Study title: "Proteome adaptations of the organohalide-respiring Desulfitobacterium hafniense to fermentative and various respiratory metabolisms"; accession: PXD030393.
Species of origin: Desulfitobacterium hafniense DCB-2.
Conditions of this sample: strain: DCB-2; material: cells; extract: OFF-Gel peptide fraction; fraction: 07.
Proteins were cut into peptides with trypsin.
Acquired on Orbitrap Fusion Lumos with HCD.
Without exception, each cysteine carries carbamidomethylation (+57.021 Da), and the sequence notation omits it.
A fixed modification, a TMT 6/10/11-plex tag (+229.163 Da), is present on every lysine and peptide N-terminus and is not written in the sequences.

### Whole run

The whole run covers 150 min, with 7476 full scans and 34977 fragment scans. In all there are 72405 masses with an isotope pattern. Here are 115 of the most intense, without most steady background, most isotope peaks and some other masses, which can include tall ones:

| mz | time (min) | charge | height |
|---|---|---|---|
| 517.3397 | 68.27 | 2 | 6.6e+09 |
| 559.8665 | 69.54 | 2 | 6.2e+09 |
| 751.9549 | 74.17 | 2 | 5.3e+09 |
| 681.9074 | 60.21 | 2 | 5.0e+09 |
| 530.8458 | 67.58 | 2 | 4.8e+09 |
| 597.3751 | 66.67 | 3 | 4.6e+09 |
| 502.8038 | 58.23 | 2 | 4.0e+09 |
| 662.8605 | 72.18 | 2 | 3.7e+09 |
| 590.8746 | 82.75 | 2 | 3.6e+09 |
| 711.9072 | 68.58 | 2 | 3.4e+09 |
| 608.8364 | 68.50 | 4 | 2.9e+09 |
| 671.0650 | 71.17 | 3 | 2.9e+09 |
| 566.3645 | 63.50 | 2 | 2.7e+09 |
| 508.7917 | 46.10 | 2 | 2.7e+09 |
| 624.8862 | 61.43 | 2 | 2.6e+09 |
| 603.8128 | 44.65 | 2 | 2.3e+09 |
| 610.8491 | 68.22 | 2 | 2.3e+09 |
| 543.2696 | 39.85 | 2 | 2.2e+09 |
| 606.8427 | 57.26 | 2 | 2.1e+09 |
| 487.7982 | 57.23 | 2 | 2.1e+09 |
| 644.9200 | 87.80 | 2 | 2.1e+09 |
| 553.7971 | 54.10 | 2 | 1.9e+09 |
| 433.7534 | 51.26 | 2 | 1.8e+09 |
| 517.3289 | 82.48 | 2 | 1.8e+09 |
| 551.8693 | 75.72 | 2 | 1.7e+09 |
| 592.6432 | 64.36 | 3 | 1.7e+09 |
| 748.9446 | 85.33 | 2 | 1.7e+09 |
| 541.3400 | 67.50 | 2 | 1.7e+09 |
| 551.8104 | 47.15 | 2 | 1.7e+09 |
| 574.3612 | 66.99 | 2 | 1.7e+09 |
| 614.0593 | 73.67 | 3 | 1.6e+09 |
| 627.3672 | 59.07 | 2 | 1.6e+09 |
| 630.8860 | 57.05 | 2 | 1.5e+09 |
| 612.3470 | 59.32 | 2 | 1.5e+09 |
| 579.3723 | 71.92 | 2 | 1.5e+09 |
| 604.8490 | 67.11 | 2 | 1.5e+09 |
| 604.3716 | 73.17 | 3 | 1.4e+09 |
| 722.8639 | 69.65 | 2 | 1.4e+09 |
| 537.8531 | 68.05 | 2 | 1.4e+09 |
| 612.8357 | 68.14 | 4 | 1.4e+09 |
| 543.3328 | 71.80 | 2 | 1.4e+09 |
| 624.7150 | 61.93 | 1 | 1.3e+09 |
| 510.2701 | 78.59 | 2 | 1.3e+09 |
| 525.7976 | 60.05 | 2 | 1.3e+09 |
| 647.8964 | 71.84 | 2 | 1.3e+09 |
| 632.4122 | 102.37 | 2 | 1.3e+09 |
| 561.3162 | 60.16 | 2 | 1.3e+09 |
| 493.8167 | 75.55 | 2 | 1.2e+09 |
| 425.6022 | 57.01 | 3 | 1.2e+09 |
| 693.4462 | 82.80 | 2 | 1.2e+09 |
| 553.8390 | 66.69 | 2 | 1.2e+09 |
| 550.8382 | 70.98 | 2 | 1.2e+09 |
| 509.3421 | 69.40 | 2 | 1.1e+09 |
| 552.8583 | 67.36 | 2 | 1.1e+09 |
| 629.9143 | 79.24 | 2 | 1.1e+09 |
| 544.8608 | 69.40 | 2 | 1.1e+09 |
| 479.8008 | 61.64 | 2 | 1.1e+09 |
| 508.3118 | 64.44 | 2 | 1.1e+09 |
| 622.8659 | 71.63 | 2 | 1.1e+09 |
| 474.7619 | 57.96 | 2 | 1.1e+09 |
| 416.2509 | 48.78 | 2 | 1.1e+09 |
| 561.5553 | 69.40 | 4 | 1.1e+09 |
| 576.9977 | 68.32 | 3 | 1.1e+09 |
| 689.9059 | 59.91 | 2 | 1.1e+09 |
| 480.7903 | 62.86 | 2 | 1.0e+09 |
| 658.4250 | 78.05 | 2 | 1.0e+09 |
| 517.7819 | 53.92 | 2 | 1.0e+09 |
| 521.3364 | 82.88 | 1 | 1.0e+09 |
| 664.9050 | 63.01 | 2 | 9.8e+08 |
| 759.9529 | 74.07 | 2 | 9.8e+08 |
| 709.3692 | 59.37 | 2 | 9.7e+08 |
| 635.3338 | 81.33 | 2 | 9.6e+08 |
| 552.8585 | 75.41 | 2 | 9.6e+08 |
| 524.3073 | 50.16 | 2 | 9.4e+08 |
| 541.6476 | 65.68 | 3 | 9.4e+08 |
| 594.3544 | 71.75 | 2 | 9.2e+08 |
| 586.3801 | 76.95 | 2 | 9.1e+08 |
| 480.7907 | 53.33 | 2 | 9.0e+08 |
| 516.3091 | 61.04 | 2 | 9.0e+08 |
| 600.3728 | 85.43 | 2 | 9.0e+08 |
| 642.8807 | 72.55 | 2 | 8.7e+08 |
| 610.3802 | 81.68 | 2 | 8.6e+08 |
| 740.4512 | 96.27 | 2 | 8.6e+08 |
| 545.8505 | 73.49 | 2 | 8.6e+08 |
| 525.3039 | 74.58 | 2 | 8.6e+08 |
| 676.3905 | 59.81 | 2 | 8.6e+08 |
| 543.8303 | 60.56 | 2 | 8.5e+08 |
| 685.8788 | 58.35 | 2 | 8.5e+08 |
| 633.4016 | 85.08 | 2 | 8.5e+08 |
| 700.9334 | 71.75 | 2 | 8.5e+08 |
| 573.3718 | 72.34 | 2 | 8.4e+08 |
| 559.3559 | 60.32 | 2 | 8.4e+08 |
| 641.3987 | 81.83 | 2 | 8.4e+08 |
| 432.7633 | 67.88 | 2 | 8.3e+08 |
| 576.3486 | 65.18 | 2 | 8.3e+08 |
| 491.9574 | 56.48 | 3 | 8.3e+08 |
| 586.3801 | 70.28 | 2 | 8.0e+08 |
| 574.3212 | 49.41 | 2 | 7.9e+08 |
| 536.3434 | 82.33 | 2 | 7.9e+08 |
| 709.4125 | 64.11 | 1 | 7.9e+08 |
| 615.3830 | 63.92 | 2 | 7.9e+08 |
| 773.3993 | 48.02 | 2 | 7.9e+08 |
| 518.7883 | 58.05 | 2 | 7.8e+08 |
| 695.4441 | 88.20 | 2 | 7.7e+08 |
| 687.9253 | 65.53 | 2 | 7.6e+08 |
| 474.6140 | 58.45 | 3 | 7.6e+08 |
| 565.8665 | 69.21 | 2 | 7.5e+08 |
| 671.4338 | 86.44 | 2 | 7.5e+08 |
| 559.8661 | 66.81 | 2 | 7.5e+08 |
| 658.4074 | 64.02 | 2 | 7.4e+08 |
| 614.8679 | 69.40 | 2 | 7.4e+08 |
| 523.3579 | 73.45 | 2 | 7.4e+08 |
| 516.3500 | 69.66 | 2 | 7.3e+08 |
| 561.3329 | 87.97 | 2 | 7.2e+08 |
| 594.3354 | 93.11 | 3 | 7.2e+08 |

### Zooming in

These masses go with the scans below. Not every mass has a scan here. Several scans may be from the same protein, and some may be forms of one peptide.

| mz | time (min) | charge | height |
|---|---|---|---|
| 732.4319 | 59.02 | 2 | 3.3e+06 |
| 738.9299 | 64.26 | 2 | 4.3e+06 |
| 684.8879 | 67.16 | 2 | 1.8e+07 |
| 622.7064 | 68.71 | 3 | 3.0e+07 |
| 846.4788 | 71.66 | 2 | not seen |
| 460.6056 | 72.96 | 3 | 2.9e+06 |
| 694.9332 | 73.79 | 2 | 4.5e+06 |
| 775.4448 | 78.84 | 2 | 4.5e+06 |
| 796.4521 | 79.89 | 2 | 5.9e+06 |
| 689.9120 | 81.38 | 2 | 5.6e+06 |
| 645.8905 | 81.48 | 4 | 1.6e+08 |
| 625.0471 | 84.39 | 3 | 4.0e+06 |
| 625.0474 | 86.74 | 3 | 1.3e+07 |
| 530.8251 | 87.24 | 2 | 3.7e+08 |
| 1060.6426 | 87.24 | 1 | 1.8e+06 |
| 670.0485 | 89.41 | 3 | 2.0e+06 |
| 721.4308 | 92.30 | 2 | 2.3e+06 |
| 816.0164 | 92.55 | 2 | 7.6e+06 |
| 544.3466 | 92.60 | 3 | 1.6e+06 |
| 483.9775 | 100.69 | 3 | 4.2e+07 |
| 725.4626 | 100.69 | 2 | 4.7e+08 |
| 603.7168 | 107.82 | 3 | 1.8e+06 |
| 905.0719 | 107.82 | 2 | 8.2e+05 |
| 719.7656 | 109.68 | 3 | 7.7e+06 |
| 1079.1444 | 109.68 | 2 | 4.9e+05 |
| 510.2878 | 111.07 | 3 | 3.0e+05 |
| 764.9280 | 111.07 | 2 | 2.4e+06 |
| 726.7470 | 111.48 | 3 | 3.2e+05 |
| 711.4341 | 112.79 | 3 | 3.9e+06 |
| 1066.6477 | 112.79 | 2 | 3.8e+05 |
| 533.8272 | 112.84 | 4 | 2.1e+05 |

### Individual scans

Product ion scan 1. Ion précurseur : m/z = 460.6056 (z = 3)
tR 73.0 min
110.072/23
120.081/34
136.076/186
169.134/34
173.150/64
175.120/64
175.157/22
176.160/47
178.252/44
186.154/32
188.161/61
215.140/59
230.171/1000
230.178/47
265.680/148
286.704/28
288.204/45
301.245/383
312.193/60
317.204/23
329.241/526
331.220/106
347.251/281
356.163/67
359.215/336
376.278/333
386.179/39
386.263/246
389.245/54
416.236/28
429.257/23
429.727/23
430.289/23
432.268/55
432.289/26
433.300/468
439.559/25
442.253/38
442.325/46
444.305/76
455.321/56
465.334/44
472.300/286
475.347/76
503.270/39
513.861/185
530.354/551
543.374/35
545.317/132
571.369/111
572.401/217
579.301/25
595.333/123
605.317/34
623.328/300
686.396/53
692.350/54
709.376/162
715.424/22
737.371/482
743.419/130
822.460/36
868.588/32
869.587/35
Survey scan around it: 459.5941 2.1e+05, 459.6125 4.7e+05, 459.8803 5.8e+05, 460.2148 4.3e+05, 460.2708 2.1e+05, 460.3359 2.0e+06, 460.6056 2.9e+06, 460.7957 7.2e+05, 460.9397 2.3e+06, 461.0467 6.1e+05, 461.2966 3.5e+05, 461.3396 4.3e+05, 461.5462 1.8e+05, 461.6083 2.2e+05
Rank 1: ETYNLPGK, probability 85% / something unlisted, probability 15%
From: Ig domain protein (Dhaf_4481, B8FWI4)
Fragment annotation:
- 376.28: y1
- 433.30: y2
- 530.35: y3
- 265.68: y3++
- 359.22: b1
- 623.33: b3
- 737.37: b4
- 442.25: b2-H2O
- 605.32: b3-H2O
- 331.22: a1
- 432.27: a2
- 595.33: a3
- 709.38: a4
- 136.08: Y immonium
- 230.17: whole tag
Probably co-isolated: ELVDGAPKPVK/4 at m/z 460.80, with b2 472.30, y2 475.35, b3 571.37, y3 572.40, b4 686.40, b5 743.42

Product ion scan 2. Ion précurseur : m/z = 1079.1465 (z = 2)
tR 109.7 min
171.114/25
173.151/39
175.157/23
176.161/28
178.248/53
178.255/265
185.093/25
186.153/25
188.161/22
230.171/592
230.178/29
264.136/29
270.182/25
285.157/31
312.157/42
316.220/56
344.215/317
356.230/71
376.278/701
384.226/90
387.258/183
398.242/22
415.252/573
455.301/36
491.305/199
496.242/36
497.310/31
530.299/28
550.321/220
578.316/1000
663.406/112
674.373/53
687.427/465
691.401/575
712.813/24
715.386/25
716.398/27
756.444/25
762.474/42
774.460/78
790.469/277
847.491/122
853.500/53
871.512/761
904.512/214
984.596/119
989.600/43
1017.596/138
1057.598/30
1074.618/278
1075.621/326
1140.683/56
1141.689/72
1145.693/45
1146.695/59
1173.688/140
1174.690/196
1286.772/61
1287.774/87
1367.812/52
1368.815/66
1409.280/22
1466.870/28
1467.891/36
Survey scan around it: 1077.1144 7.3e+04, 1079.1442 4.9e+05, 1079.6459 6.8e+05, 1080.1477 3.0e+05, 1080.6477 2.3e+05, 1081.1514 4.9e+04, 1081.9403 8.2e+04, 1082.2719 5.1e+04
Rank 1: NAYIVGGLGVIPSPVDK, probability 99%
From: Ig domain protein (Dhaf_4481, B8FWI4)
Fragment annotation:
- 376.28: y1
- 491.31: y2
- 687.43: y4
- 774.46: y5
- 871.51: y6
- 984.60: y7
- 1140.68: y9
- 1367.81: y12
- 344.22: b1
- 415.25: b2
- 578.32: b3
- 691.40: b4
- 790.47: b5
- 847.49: b6
- 904.51: b7
- 1017.60: b8
- 1074.62: b9
- 1173.69: b10
- 1286.77: b11
- 756.44: y5-H2O
- 853.50: y6-H2O
- 674.37: b4-NH3
- 1057.60: b9-NH3
- 316.22: a1
- 387.26: a2
- 550.32: a3
- 663.41: a4
- 762.47: a5
- 989.60: a8
- 1145.69: a10
- 171.11: internal GL
- 185.09: internal PS
- 270.18: internal IVG
- 285.16: internal GGLG
- 312.16: internal PVD
- 496.24: internal PSPVD
- 230.17: whole tag
- 1075.62: b9 13C
- 1141.69: y9 13C
- 1146.70: a10 13C
- 1174.69: b10 13C
- 1287.77: b11 13C
- 1368.82: y12 13C

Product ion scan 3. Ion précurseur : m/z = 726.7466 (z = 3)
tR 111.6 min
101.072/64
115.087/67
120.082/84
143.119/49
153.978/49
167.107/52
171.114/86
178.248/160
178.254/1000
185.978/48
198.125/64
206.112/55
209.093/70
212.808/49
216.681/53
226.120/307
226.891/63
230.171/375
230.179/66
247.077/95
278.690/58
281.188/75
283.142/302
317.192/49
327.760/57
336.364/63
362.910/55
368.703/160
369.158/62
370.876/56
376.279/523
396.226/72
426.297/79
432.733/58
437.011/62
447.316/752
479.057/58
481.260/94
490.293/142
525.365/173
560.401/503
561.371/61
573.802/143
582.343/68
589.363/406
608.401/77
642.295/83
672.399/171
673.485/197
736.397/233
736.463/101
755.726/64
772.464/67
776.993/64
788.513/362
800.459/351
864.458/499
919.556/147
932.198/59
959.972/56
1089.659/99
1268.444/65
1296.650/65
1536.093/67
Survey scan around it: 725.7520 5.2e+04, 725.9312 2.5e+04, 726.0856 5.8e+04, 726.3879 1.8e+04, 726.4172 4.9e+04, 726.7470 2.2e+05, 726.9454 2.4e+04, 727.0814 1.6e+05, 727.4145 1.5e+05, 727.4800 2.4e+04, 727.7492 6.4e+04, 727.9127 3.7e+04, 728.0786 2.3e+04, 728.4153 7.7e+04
Rank 1: M(ox)LVM(ox)QPQGLMDIIAK, probability 99%
From: Hydrogen:quinone oxidoreductase (Dhaf_2742, B8FWF6)
Fragment annotation:
- 376.28: y1
- 447.32: y2
- 560.40: y3
- 673.49: y4
- 788.51: y5
- 919.56: y6
- 1089.66: y8
- 490.29: b2
- 589.36: b3
- 736.40: b4
- 864.46: b5
- 426.30: b2-CH4SO
- 525.37: b3-CH4SO
- 672.40: b4-CH4SO
- 800.46: b5-CH4SO
- 561.37: a3
- 283.14: internal PQG
- 396.23: internal PQGL
- 642.30: internal PQGLMD
- 101.07: Q immonium
- 230.17: whole tag

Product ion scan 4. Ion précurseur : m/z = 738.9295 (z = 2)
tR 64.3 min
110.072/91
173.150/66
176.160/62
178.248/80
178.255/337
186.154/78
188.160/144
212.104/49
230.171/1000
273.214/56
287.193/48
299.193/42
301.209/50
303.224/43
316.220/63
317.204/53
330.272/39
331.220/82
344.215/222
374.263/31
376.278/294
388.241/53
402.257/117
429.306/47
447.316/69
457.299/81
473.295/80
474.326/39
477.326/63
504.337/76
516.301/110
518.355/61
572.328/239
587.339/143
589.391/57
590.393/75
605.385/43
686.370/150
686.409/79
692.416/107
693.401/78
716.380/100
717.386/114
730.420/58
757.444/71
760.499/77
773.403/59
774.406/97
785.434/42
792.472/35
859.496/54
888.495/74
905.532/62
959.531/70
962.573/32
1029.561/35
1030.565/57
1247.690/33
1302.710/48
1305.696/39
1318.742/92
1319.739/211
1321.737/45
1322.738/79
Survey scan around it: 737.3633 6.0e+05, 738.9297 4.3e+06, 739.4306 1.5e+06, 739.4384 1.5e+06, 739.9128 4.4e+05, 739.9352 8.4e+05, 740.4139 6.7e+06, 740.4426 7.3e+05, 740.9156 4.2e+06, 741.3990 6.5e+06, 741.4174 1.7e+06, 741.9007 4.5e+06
Rank 1: NLDNVSTQK, probability 99%
From: Ig domain protein (Dhaf_4481, B8FWI4)
Fragment annotation:
- 376.28: y1
- 504.34: y2
- 605.39: y3
- 692.42: y4
- 905.53: y6
- 344.22: b1
- 457.30: b2
- 572.33: b3
- 686.37: b4
- 785.43: b5
- 888.50: y6-NH3
- 316.22: a1
- 429.31: a2
- 757.44: a5
- 730.42: prec-NH3++
- 230.17: whole tag

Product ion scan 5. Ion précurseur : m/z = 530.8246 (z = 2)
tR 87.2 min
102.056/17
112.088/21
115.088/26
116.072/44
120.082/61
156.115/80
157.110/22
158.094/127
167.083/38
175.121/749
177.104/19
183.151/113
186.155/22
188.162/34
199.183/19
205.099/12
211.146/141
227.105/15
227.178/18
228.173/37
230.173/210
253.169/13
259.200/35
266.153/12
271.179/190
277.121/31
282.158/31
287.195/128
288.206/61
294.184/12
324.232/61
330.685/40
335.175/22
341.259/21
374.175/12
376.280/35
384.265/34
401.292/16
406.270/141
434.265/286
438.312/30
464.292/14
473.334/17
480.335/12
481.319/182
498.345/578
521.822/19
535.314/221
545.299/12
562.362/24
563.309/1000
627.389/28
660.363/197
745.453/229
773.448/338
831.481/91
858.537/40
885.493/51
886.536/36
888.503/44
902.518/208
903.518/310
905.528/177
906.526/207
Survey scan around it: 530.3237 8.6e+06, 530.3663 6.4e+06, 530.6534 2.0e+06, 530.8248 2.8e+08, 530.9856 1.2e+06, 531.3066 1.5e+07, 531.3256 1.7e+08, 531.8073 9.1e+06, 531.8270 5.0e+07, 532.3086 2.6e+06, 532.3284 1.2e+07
Rank 1: GFEPLLR, probability 99%
From: Hydrogen:quinone oxidoreductase (Dhaf_2742, B8FWF6)
Fragment annotation:
- 175.12: y1
- 288.21: y2
- 401.29: y3
- 498.35: y4
- 627.39: y5
- 287.20: b1
- 434.27: b2
- 563.31: b3
- 660.36: b4
- 773.45: b5
- 886.54: b6
- 157.11: y1-H2O
- 158.09: y1-NH3
- 271.18: y2-NH3
- 384.27: y3-NH3
- 480.34: y4-H2O
- 481.32: y4-NH3
- 545.30: b3-H2O
- 259.20: a1
- 406.27: a2
- 535.31: a3
- 745.45: a5
- 858.54: a6
- 521.82: prec-H2O++
- 183.15: internal PL-CO
- 199.18: internal LL-CO
- 211.15: internal PL
- 227.11: internal EP
- 227.18: internal LL
- 277.12: internal FE
- 324.23: internal PLL
- 374.18: internal FEP
- 102.06: E immonium
- 112.09: R-NH3 immonium
- 120.08: F immonium
- 230.17: whole tag

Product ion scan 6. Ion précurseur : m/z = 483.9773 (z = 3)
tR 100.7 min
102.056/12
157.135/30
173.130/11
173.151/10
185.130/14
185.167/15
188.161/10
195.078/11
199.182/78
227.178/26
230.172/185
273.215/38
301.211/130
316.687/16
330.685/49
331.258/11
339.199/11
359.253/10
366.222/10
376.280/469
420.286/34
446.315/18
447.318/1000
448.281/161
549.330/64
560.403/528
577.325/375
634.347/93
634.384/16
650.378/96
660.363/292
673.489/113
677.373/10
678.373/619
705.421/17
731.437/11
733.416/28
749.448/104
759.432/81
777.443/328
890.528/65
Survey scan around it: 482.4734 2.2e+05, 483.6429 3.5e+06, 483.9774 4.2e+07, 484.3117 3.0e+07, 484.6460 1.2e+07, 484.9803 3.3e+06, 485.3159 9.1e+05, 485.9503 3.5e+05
Rank 1: AFETVILAK, probability 99%
From: Hydrogen:quinone oxidoreductase (Dhaf_2742, B8FWF6)
Fragment annotation:
- 376.28: y1
- 447.32: y2
- 560.40: y3
- 673.49: y4
- 301.21: b1
- 448.28: b2
- 577.33: b3
- 678.37: b4
- 777.44: b5
- 890.53: b6
- 359.25: y1-NH3
- 660.36: b4-H2O
- 759.43: b5-H2O
- 273.22: a1
- 420.29: a2
- 549.33: a3
- 650.38: a4
- 749.45: a5
- 157.14: internal LA-CO
- 185.13: internal LA
- 199.18: internal IL-CO
- 227.18: internal IL
- 102.06: E immonium
- 230.17: whole tag

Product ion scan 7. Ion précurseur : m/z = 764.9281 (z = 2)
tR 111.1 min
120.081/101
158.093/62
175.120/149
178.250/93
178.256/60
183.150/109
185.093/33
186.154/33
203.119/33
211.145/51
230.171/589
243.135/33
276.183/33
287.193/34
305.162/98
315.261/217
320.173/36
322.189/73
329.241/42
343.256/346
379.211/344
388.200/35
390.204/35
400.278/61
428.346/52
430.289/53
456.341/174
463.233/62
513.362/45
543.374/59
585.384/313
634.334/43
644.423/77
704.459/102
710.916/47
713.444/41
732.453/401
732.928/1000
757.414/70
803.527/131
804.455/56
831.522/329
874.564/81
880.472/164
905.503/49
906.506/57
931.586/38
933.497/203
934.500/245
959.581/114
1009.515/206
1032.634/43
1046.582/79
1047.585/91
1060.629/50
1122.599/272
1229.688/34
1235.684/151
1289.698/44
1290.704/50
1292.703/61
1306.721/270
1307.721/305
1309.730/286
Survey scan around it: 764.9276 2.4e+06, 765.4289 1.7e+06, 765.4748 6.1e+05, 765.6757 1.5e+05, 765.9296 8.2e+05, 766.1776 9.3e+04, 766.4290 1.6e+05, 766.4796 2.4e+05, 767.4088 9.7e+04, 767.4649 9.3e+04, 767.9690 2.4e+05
Rank 1: LIEFVQTM(ox)FR, probability 99%
From: Transcriptional regulator, GntR family (Dhaf_0194, B8FZH9)
Fragment annotation:
- 175.12: y1
- 322.19: y2
- 343.26: b1
- 456.34: b2
- 585.38: b3
- 732.45: b4
- 831.52: b5
- 959.58: b6
- 1060.63: b7
- 158.09: y1-NH3
- 305.16: y2-NH3
- 634.33: y5-CH4SO
- 880.47: y7-CH4SO
- 1009.52: y8-CH4SO
- 1122.60: y9-CH4SO
- 315.26: a1
- 428.35: a2
- 704.46: a4
- 803.53: a5
- 931.59: a6
- 1032.63: a7
- 732.93: prec-CH4SO++
- 390.20: internal IEF
- 120.08: F immonium
- 230.17: whole tag

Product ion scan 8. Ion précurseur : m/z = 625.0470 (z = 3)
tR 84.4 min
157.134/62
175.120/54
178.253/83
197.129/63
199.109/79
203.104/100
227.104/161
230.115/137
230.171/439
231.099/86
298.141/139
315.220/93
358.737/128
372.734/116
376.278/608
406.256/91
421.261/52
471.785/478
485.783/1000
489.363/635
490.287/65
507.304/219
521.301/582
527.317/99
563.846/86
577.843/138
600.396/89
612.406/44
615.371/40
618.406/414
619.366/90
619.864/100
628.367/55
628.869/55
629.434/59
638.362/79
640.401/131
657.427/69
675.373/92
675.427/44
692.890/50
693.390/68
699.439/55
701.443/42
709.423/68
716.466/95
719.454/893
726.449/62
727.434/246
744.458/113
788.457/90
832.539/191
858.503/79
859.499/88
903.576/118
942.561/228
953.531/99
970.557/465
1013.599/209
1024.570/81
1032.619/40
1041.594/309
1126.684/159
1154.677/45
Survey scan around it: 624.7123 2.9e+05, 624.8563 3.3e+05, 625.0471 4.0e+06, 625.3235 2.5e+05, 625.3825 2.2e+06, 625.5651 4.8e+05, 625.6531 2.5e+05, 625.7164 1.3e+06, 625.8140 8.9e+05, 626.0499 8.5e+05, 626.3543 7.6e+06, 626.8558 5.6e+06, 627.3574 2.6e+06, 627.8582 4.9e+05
Rank 1: RTGLSPEAITELK, probability 99%
From: Ig domain protein (Dhaf_4481, B8FWI4)
Fragment annotation:
- 376.28: y1
- 489.36: y2
- 618.41: y3
- 719.45: y4
- 832.54: y5
- 903.58: y6
- 1032.62: y7
- 657.43: b4
- 744.46: b5
- 372.73: b5++
- 421.26: b6++
- 970.56: b7
- 485.78: b7++
- 1041.59: b8
- 521.30: b8++
- 1154.68: b9
- 577.84: b9++
- 628.37: b10++
- 692.89: b11++
- 600.40: y3-H2O
- 701.44: y4-H2O
- 527.32: b3-NH3
- 640.40: b4-NH3
- 726.45: b5-H2O
- 727.43: b5-NH3
- 953.53: b7-NH3
- 1024.57: b8-NH3
- 629.43: a4
- 716.47: a5
- 942.56: a7
- 1013.60: a8
- 1126.68: a9
- 619.37: prec-NH3+++
- 199.11: internal PE-CO
- 203.10: internal TE-CO
- 227.10: internal PE
- 231.10: internal TE
- 298.14: internal PEA
- 230.17: whole tag
- 628.87: b10++ 13C
- 693.39: b11++ 13C

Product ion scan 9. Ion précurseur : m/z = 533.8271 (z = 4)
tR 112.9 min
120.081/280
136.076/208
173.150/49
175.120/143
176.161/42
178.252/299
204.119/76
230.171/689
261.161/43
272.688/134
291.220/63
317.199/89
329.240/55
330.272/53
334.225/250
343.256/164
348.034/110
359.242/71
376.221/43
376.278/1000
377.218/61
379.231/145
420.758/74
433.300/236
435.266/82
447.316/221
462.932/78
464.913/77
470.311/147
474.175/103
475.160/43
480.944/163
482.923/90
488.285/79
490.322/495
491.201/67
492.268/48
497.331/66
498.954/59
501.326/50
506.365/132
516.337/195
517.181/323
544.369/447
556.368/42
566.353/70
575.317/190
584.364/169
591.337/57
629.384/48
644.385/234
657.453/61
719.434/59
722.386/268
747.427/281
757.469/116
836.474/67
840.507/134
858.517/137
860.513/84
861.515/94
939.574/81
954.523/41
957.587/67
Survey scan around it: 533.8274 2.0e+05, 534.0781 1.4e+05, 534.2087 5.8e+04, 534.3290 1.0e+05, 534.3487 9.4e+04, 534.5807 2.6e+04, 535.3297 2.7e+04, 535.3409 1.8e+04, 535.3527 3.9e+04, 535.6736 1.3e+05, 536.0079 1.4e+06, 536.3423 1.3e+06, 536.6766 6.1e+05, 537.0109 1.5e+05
Rank 1: VVSEITVFGGTGVIPAK, probability 99%
From: Ig domain protein (Dhaf_4481, B8FWI4)
Fragment annotation:
- 376.28: y1
- 447.32: y2
- 544.37: y3
- 272.69: y3++
- 657.45: y4
- 329.24: b1
- 644.39: b4
- 757.47: b5
- 858.52: b6
- 957.59: b7
- 497.33: b3-H2O
- 840.51: b6-H2O
- 939.57: b7-H2O
- 120.08: F immonium
- 230.17: whole tag

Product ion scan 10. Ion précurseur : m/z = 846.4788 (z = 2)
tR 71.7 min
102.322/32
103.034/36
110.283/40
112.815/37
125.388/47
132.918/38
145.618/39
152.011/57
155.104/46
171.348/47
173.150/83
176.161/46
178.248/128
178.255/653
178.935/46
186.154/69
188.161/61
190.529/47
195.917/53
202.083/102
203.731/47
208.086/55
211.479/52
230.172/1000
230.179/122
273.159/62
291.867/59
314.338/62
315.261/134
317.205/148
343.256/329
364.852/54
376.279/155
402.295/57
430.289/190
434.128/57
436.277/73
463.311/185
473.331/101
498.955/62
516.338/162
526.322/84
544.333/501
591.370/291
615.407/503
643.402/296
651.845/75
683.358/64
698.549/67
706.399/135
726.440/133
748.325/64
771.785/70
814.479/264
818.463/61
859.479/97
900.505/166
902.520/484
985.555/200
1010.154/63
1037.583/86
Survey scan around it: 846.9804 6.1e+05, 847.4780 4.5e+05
Rank 1: LSNVM(ox)PVDQSK, probability 99%
From: Hydrogen:quinone oxidoreductase (Dhaf_2742, B8FWF6)
Fragment annotation:
- 376.28: y1
- 463.31: y2
- 591.37: y3
- 706.40: y4
- 902.52: y6
- 343.26: b1
- 430.29: b2
- 544.33: b3
- 643.40: b4
- 985.56: y7-CH4SO
- 526.32: b3-H2O
- 726.44: b5-CH4SO
- 1037.58: b8-CH4SO
- 315.26: a1
- 402.30: a2
- 516.34: a3
- 615.41: a4
- 814.48: prec-CH4SO++
- 230.17: whole tag

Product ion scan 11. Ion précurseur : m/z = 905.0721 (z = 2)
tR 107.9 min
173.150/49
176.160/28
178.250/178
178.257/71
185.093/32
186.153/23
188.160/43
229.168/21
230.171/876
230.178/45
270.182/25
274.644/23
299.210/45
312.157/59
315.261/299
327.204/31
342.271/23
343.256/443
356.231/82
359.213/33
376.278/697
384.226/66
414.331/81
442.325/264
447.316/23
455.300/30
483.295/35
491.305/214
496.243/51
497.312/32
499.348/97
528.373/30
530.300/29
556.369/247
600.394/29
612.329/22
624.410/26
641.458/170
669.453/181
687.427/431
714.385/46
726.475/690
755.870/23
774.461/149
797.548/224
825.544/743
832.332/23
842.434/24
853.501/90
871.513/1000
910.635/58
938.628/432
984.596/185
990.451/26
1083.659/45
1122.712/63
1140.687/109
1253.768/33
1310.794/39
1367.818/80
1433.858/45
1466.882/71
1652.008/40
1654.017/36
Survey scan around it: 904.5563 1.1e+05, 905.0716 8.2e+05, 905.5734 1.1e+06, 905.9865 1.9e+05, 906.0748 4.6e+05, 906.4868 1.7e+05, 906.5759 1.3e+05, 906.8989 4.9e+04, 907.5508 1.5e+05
Relative to scan 2, the neutral mass is about 348.15 Da lighter. Recurring here: that scan's y1, y2, y4, y5, y6, y7, y9 and y12. Moved by the same mass: scan 2's b4 to 343.26 (b1 here), b5 to 442.33 (b2 here), b6 to 499.35 (b3 here), b7 to 556.37 (b4 here), b8 to 669.45 (b5 here).
Rank 1: IVGGLGVIPSPVDK, probability 99%
From: Ig domain protein (Dhaf_4481, B8FWI4)
Fragment annotation:
- 376.28: y1
- 491.31: y2
- 687.43: y4
- 774.46: y5
- 871.51: y6
- 984.60: y7
- 1083.66: y8
- 1140.69: y9
- 1253.77: y10
- 1310.79: y11
- 1367.82: y12
- 1466.88: y13
- 343.26: b1
- 442.33: b2
- 499.35: b3
- 556.37: b4
- 669.45: b5
- 726.48: b6
- 825.54: b7
- 938.63: b8
- 1122.71: b10
- 1433.86: b13
- 853.50: y6-H2O
- 315.26: a1
- 414.33: a2
- 528.37: a4
- 641.46: a5
- 797.55: a7
- 910.64: a8
- 185.09: internal PS
- 270.18: internal LGV
- 312.16: internal PVD
- 327.20: internal VGGL
- 496.24: internal PSPVD
- 230.17: whole tag

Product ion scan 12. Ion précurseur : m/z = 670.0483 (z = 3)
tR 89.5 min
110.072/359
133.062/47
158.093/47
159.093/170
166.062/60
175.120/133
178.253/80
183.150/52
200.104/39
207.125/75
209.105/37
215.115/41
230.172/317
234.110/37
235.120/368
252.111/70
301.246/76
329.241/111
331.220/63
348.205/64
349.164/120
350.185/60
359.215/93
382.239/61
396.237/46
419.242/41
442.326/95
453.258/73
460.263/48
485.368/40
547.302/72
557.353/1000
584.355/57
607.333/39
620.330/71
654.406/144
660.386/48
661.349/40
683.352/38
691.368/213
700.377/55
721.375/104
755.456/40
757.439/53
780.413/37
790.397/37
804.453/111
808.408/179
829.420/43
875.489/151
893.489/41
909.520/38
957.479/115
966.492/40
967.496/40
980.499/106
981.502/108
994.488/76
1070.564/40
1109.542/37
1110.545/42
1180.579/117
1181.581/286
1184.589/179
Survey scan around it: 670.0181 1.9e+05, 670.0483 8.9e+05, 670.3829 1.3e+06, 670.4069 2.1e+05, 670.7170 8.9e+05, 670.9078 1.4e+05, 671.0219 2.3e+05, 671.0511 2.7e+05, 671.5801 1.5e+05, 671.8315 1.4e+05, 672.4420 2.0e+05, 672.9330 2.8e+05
Rank 1: VLDPHNPLPLHAQITN, probability 99%
From: Transcriptional regulator, GntR family (Dhaf_0194, B8FZH9)
Fragment annotation:
- 133.06: y1
- 234.11: y2
- 683.35: y6
- 893.49: y8
- 329.24: b1
- 442.33: b2
- 557.35: b3
- 654.41: b4
- 396.24: b5++
- 453.26: b6++
- 301.25: a1
- 348.21: internal PLH
- 349.16: internal PHN
- 419.24: internal PLHA
- 547.30: internal PLHAQ
- 660.39: internal PLHAQI
- 110.07: H immonium
- 230.17: whole tag

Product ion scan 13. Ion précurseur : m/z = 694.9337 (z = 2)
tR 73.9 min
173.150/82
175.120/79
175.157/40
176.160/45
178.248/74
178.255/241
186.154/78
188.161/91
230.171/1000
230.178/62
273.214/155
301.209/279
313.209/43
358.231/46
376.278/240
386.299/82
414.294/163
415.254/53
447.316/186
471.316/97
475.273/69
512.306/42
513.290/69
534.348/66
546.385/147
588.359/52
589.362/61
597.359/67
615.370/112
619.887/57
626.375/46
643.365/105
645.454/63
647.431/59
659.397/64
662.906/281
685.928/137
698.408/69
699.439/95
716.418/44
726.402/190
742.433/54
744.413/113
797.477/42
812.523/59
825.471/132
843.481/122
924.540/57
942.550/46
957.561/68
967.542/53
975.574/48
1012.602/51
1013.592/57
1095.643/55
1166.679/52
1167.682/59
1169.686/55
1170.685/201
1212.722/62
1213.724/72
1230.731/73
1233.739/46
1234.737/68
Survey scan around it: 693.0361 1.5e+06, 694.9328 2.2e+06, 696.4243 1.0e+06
Rank 1: QGVEVIGTK, probability 90%
From: PRC-barrel domain-containing protein (Dhaf_3061, B8G023)
Fragment annotation:
- 376.28: y1
- 534.35: y3
- 647.43: y4
- 358.23: b1
- 415.25: b2
- 643.37: b4
- 742.43: b5
- 1013.59: b8
- 615.37: a4
- 685.93: prec-H2O++
- 230.17: whole tag

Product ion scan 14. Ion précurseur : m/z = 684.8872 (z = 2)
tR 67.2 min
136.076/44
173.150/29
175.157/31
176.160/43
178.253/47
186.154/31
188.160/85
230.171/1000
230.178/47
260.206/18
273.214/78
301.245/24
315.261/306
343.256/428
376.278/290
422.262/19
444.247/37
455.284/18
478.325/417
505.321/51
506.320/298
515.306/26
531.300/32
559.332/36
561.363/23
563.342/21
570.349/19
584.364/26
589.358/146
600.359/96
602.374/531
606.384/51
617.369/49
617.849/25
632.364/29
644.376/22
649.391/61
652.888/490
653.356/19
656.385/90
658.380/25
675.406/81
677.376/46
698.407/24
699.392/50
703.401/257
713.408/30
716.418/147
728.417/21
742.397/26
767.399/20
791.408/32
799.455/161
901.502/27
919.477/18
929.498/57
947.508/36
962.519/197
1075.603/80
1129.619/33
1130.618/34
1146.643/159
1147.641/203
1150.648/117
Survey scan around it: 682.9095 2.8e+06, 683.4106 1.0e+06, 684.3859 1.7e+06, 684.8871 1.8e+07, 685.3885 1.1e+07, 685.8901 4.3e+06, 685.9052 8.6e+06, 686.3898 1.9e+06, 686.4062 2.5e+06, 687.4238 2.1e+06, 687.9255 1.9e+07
Rank 1: LYM(ox)NPEK, probability 99%
From: L-seryl-tRNA(Sec) selenium transferase (selA, B8FUK2)
Fragment annotation:
- 376.28: y1
- 505.32: y2
- 602.37: y3
- 716.42: y4
- 343.26: b1
- 506.32: b2
- 653.36: b3
- 767.40: b4
- 584.36: y3-H2O
- 698.41: y4-H2O
- 699.39: y4-NH3
- 799.46: y5-CH4SO
- 962.52: y6-CH4SO
- 589.36: b3-CH4SO
- 703.40: b4-CH4SO
- 929.50: b6-CH4SO
- 315.26: a1
- 478.33: a2
- 652.89: prec-CH4SO++
- 136.08: Y immonium
- 230.17: whole tag

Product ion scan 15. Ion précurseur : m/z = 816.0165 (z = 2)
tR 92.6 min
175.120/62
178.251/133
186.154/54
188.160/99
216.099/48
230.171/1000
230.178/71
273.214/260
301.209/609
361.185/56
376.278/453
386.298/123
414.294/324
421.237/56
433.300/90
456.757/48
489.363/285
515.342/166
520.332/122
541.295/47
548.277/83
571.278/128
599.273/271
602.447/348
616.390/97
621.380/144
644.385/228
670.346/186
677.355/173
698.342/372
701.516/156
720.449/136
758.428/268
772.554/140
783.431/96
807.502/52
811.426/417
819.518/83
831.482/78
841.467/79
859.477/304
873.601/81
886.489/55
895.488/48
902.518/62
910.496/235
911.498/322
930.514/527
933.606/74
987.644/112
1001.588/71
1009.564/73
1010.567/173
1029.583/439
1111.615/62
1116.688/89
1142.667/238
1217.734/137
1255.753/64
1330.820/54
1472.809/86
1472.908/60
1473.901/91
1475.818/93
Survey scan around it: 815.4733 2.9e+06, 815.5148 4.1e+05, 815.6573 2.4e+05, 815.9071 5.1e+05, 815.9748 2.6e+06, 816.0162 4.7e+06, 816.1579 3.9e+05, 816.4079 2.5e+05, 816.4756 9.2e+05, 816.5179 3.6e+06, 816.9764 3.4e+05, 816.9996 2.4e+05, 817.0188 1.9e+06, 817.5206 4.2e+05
Rank 1: AITENTAVLLK, probability 99%
From: L-seryl-tRNA(Sec) selenium transferase (selA, B8FUK2)
Fragment annotation:
- 376.28: y1
- 489.36: y2
- 602.45: y3
- 701.52: y4
- 772.55: y5
- 873.60: y6
- 987.64: y7
- 1116.69: y8
- 1217.73: y9
- 1330.82: y10
- 301.21: b1
- 414.29: b2
- 515.34: b3
- 644.39: b4
- 758.43: b5
- 859.48: b6
- 930.51: b7
- 1029.58: b8
- 1142.67: b9
- 1255.75: b10
- 841.47: b6-H2O
- 273.21: a1
- 386.30: a2
- 616.39: a4
- 831.48: a6
- 902.52: a7
- 1001.59: a8
- 807.50: prec-NH3++
- 216.10: internal NT
- 230.17: whole tag

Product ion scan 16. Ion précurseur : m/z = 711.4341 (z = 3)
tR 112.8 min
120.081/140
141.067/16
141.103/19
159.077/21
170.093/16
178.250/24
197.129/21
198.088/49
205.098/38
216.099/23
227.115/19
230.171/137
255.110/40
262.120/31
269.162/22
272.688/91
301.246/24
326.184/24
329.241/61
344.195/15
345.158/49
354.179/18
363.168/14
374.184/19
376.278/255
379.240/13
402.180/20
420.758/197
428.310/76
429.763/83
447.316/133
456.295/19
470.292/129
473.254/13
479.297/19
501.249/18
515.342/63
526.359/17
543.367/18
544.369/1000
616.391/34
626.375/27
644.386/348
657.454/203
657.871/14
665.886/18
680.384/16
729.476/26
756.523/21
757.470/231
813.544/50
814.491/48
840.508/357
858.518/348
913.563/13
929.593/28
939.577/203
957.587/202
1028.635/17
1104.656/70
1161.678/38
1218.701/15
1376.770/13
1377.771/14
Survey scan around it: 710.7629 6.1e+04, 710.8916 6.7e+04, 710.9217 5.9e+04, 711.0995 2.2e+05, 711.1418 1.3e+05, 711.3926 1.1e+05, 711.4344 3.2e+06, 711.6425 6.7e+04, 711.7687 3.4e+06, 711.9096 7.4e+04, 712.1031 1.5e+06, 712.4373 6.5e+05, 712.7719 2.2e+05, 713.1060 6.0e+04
Same neutral mass as scan 9, at another charge and at about the same time. The peaks in common include that scan's b5, b6, b7, y1, y2, y3, y3++ and y4.
Rank 1: VVSEITVFGGTGVIPAK, probability 99%
From: Ig domain protein (Dhaf_4481, B8FWI4)
Fragment annotation:
- 376.28: y1
- 447.32: y2
- 544.37: y3
- 272.69: y3++
- 657.45: y4
- 756.52: y5
- 813.54: y6
- 1028.64: y9
- 329.24: b1
- 428.31: b2
- 515.34: b3
- 644.39: b4
- 757.47: b5
- 858.52: b6
- 957.59: b7
- 1104.66: b8
- 1161.68: b9
- 1218.70: b10
- 1376.77: b12
- 526.36: y3-H2O
- 626.38: b4-H2O
- 840.51: b6-H2O
- 939.58: b7-H2O
- 301.25: a1
- 616.39: a4
- 729.48: a5
- 929.59: a7
- 141.07: internal GT-H2O
- 159.08: internal GT
- 198.09: internal GGT-H2O
- 205.10: internal FG
- 216.10: internal GGT
- 262.12: internal FGG
- 363.17: internal FGGT
- 120.08: F immonium
- 230.17: whole tag
- 1377.77: b12 13C

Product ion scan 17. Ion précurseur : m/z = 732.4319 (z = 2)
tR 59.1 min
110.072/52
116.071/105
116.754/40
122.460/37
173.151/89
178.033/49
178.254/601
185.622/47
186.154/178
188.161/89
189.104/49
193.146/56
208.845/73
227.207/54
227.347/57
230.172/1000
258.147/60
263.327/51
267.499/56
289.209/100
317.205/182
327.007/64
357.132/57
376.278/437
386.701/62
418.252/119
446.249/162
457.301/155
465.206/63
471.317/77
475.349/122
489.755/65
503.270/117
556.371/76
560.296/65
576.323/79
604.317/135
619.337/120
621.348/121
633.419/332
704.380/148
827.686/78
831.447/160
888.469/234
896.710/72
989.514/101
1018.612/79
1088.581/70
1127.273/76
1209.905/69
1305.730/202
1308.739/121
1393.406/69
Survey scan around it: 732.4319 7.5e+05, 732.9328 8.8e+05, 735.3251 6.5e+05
Rank 1: SEGTQVGTVK, probability 99%
From: PRC-barrel domain-containing protein (Dhaf_3061, B8G023)
Fragment annotation:
- 376.28: y1
- 475.35: y2
- 633.42: y4
- 1018.61: y8
- 317.21: b1
- 446.25: b2
- 503.27: b3
- 604.32: b4
- 831.45: b6
- 888.47: b7
- 989.51: b8
- 1088.58: b9
- 289.21: a1
- 418.25: a2
- 576.32: a4
- 258.15: internal VGT
- 230.17: whole tag

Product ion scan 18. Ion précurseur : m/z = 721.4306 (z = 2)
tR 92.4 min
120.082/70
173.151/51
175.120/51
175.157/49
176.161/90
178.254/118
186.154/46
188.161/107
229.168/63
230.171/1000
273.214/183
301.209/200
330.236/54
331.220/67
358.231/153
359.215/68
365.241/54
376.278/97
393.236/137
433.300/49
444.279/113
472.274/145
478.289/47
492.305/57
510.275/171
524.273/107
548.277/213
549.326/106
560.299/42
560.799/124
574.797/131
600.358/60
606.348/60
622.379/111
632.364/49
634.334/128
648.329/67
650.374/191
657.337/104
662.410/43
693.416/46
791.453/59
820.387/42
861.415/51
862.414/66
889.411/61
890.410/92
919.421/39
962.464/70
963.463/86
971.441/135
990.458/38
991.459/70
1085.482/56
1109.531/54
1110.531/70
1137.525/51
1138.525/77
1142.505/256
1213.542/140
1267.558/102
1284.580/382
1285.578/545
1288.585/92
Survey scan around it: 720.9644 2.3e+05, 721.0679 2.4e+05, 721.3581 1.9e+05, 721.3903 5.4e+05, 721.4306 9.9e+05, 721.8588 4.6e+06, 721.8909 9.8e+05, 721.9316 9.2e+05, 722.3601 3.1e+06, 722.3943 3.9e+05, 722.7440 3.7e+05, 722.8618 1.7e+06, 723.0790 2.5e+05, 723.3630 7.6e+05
Rank 1: QLQ(deam)YFVGK, probability 20% / Q(deam)LQYFVGK, probability 5% / something unlisted, probability 75%
The doubt is over which residue is modified.
From: PRC-barrel domain-containing protein (Dhaf_3061, B8G023), if the peptide is right
Fragment annotation, assuming the first:
- 376.28: y1
- 433.30: y2
- 358.23: b1
- 600.36: b3
- 662.41: y4-NH3
- 330.24: a1
- 120.08: F immonium
- 230.17: whole tag

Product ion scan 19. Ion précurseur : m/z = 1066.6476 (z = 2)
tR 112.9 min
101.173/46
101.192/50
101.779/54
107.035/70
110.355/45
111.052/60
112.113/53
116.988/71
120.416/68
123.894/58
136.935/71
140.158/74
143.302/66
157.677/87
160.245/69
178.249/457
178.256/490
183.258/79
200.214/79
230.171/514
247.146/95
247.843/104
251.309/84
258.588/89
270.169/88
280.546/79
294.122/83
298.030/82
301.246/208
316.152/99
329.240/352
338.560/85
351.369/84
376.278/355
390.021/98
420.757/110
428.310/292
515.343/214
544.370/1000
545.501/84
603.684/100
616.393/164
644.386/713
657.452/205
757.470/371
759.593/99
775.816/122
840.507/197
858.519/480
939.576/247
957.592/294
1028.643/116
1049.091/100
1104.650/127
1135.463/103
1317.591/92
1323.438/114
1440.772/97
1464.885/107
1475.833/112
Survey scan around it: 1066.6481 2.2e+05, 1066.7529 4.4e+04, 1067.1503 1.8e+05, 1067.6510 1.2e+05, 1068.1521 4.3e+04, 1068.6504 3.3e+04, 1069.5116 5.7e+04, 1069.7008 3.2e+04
The same neutral mass as scan 16, in a different charge state and at about the same time. Recurring here: scan 16's b5, b6, b7, b8, y1, y3, y4 and y9.
Rank 1: VVSEITVFGGTGVIPAK, probability 99%
From: Ig domain protein (Dhaf_4481, B8FWI4)
Fragment annotation:
- 376.28: y1
- 544.37: y3
- 657.45: y4
- 1028.64: y9
- 329.24: b1
- 428.31: b2
- 515.34: b3
- 644.39: b4
- 757.47: b5
- 858.52: b6
- 957.59: b7
- 1104.65: b8
- 1475.83: b13
- 840.51: b6-H2O
- 939.58: b7-H2O
- 301.25: a1
- 616.39: a4
- 247.15: internal VF
- 316.15: internal VSE
- 230.17: whole tag

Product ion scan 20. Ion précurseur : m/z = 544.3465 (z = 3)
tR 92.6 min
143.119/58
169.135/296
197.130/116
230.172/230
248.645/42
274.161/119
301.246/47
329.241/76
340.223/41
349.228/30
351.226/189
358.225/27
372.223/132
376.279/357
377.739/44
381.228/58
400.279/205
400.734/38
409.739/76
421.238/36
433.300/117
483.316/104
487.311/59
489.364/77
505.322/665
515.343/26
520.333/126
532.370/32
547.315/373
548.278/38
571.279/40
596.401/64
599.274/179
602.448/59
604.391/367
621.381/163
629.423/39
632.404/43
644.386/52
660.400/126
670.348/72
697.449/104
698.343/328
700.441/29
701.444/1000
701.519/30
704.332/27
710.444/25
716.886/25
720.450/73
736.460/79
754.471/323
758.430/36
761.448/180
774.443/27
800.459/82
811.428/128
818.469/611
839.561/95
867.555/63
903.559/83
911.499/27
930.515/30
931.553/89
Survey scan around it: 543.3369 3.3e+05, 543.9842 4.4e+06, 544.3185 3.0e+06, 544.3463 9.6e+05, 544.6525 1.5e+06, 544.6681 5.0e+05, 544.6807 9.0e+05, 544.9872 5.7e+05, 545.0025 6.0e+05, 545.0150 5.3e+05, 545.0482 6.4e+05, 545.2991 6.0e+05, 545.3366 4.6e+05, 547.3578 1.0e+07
Same neutral mass as scan 15, at another charge and at about the same time. The peaks in common include that scan's b3, b4, b5, b7, y1, y2, y3 and y4.
Rank 1: AITENTAVLLK, probability 90%
From: L-seryl-tRNA(Sec) selenium transferase (selA, B8FUK2)
Fragment annotation:
- 376.28: y1
- 489.36: y2
- 602.45: y3
- 701.52: y4
- 515.34: b3
- 644.39: b4
- 758.43: b5
- 930.52: b7
- 230.17: whole tag
Probably co-isolated: VAM(ox)LTGIPVEK/3 at m/z 544.67, with b2 400.28, y2 505.32, b3 547.32, y3 604.39, b4 660.40, y4 701.44, b5 761.45, b6 818.47, b7 931.55

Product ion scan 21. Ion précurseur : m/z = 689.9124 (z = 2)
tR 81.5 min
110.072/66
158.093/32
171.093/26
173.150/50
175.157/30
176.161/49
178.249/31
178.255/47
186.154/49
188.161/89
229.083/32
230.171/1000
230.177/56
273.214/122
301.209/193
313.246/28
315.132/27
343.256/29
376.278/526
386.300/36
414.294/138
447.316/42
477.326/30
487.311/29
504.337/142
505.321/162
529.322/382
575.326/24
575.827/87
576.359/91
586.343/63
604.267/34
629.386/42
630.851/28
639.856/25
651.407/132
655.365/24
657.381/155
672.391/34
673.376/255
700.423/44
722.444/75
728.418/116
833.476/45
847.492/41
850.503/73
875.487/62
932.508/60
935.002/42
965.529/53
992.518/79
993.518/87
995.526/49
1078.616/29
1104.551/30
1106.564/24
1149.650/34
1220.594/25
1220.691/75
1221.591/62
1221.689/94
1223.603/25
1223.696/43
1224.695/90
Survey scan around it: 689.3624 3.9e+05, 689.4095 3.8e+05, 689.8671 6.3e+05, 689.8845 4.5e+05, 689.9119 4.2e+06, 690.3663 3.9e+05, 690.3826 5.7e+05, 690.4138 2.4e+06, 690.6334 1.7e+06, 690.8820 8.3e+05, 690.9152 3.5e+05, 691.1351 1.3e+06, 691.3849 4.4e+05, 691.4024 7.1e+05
Rank 1: ALDQAFGAK, probability 99%
From: Hydrogen:quinone oxidoreductase (Dhaf_2742, B8FWF6)
Fragment annotation:
- 376.28: y1
- 447.32: y2
- 504.34: y3
- 651.41: y4
- 722.44: y5
- 850.50: y6
- 965.53: y7
- 1078.62: y8
- 301.21: b1
- 414.29: b2
- 529.32: b3
- 657.38: b4
- 728.42: b5
- 875.49: b6
- 932.51: b7
- 487.31: y3-NH3
- 833.48: y6-NH3
- 273.21: a1
- 386.30: a2
- 629.39: a4
- 700.42: a5
- 847.49: a6
- 315.13: internal DQA
- 230.17: whole tag

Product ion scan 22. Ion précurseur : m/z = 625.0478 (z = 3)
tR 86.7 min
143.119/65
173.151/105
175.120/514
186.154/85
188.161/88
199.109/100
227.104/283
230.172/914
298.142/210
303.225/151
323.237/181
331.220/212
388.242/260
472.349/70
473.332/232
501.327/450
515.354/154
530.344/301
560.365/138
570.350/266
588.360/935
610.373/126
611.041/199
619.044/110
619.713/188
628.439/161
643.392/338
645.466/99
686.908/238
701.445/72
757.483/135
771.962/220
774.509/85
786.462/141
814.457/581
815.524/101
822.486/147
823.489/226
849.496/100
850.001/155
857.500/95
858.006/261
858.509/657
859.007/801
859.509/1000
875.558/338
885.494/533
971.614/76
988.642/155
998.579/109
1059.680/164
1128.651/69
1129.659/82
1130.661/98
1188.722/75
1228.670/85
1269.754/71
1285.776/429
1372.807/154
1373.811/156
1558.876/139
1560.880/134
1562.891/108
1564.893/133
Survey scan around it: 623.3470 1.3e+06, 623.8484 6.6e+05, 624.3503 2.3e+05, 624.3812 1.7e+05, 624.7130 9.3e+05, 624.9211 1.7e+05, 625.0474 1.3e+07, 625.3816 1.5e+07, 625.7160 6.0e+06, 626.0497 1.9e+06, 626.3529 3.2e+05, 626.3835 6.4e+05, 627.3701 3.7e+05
Rank 1: TGLSPEAITELKR, probability 99%
From: Ig domain protein (Dhaf_4481, B8FWI4)
Fragment annotation:
- 175.12: y1
- 645.47: y3
- 323.24: y3++
- 774.51: y4
- 875.56: y5
- 988.64: y6
- 1059.68: y7
- 530.34: y7++
- 1188.72: y8
- 1285.78: y9
- 643.39: y9++
- 1372.81: y10
- 686.91: y10++
- 771.96: y12++
- 331.22: b1
- 388.24: b2
- 501.33: b3
- 588.36: b4
- 814.46: b6
- 885.49: b7
- 998.58: b8
- 1228.67: b10
- 515.35: y2-NH3
- 628.44: y3-NH3
- 757.48: y4-NH3
- 971.61: y6-NH3
- 570.35: b4-H2O
- 303.23: a1
- 473.33: a3
- 560.37: a4
- 786.46: a6
- 857.50: a7
- 619.04: prec-H2O+++
- 199.11: internal PE-CO
- 227.10: internal PE
- 298.14: internal PEA
- 701.45: internal TELK
- 230.17: whole tag
- 1373.81: y10 13C

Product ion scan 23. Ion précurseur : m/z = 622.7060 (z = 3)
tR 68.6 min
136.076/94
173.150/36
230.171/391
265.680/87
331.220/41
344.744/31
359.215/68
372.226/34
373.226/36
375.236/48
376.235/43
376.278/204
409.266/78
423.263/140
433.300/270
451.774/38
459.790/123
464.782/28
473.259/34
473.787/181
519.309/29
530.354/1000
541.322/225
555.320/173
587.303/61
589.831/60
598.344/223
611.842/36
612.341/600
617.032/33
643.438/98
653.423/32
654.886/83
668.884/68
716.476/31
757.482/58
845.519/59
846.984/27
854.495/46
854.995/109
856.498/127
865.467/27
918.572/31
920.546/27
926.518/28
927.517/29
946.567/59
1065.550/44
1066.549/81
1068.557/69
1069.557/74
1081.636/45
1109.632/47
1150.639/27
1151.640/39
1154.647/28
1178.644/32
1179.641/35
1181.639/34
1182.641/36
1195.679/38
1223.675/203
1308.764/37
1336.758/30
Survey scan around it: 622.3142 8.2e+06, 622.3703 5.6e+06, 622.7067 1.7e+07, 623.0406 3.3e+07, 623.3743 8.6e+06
Against scan 1, this peptide measures about 486.30 Da heavier. Recurring here: scan 1's b1, y1, y2, y3 and y3++. Moved by the same mass: that scan's b3 to 1109.63 (b5 here), b4 to 1223.68 (b6 here).
Rank 1: EKETYNLPGK, probability 99%
From: Ig domain protein (Dhaf_4481, B8FWI4)
Fragment annotation:
- 376.28: y1
- 433.30: y2
- 530.35: y3
- 265.68: y3++
- 643.44: y4
- 757.48: y5
- 920.55: y6
- 1150.64: y8
- 359.22: b1
- 716.48: b2
- 845.52: b3
- 423.26: b3++
- 946.57: b4
- 473.79: b4++
- 1109.63: b5
- 555.32: b5++
- 1223.68: b6
- 612.34: b6++
- 1336.76: b7
- 668.88: b7++
- 464.78: b4-H2O++
- 331.22: a1
- 918.57: a4
- 1081.64: a5
- 1195.68: a6
- 1308.76: a7
- 617.03: prec-NH3+++
- 136.08: Y immonium
- 230.17: whole tag

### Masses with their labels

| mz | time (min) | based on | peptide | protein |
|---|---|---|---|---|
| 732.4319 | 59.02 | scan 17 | SEGTQVGTVK | PRC-barrel domain-containing protein (B8G023) |
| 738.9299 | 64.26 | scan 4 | NLDNVSTQK | Ig domain protein (B8FWI4) |
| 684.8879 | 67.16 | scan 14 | LYM(ox)NPEK | selA |
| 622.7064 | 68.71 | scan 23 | EKETYNLPGK | Ig domain protein (B8FWI4) |
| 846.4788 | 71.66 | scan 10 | LSNVM(ox)PVDQSK | Hydrogen:quinone oxidoreductase (B8FWF6) |
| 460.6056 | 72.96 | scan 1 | ETYNLPGK | Ig domain protein (B8FWI4) |
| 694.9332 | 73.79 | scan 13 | QGVEVIGTK | PRC-barrel domain-containing protein (B8G023) |
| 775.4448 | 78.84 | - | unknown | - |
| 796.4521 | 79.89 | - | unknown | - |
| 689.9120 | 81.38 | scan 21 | ALDQAFGAK | Hydrogen:quinone oxidoreductase (B8FWF6) |
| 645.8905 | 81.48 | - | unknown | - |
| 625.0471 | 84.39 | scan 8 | RTGLSPEAITELK | Ig domain protein (B8FWI4) |
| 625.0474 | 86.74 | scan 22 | TGLSPEAITELKR | Ig domain protein (B8FWI4) |
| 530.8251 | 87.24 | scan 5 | GFEPLLR | Hydrogen:quinone oxidoreductase (B8FWF6) |
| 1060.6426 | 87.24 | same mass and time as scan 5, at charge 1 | GFEPLLR | Hydrogen:quinone oxidoreductase (B8FWF6) |
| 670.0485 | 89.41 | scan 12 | VLDPHNPLPLHAQITN | Transcriptional regulator, GntR family (B8FZH9) |
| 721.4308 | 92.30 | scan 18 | QLQ(deam)YFVGK (only a guess) | PRC-barrel domain-containing protein (B8G023), if the peptide is right |
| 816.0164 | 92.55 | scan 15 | AITENTAVLLK | selA |
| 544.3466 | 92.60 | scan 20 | AITENTAVLLK | selA |
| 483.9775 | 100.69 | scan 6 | AFETVILAK | Hydrogen:quinone oxidoreductase (B8FWF6) |
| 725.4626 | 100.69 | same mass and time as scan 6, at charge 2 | AFETVILAK | Hydrogen:quinone oxidoreductase (B8FWF6) |
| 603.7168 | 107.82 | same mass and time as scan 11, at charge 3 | IVGGLGVIPSPVDK | Ig domain protein (B8FWI4) |
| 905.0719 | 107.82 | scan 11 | IVGGLGVIPSPVDK | Ig domain protein (B8FWI4) |
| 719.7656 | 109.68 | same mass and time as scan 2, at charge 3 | NAYIVGGLGVIPSPVDK | Ig domain protein (B8FWI4) |
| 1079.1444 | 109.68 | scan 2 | NAYIVGGLGVIPSPVDK | Ig domain protein (B8FWI4) |
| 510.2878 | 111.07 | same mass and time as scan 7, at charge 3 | LIEFVQTM(ox)FR | Transcriptional regulator, GntR family (B8FZH9) |
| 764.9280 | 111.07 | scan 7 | LIEFVQTM(ox)FR | Transcriptional regulator, GntR family (B8FZH9) |
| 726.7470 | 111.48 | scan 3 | M(ox)LVM(ox)QPQGLMDIIAK | Hydrogen:quinone oxidoreductase (B8FWF6) |
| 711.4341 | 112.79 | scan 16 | VVSEITVFGGTGVIPAK | Ig domain protein (B8FWI4) |
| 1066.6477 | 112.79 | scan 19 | VVSEITVFGGTGVIPAK | Ig domain protein (B8FWI4) |
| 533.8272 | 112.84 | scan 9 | VVSEITVFGGTGVIPAK | Ig domain protein (B8FWI4) |

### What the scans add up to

- Scans 1, 2, 4, 8, 9, 11, 16, 19, 22 and 23: 8 peptides of Ig domain protein (Dhaf_4481, B8FWI4). These scans cover residues 88-101, 106-122, 298-314, 338-347 and 365-373 of its 637 residues.
- Scans 3, 5, 6, 10 and 21: 5 peptides of Hydrogen:quinone oxidoreductase (Dhaf_2742, B8FWF6). These scans cover residues 39-45, 74-82, 287-297, 352-366 and 381-389 of its 518 residues.
- Scans 7 and 12: 2 peptides of Transcriptional regulator, GntR family (Dhaf_0194, B8FZH9). These scans cover residues 2-17 and 216-225 of its 238 residues.
- Scans 13 and 17: 2 peptides of PRC-barrel domain-containing protein (Dhaf_3061, B8G023). These scans cover residues 16-25 and 89-97 of its 268 residues. Scan 18 may belong here too.
- Scans 14, 15 and 20: 2 peptides of L-seryl-tRNA(Sec) selenium transferase (selA, B8FUK2). These scans cover residues 225-235 and 351-357 of its 476 residues.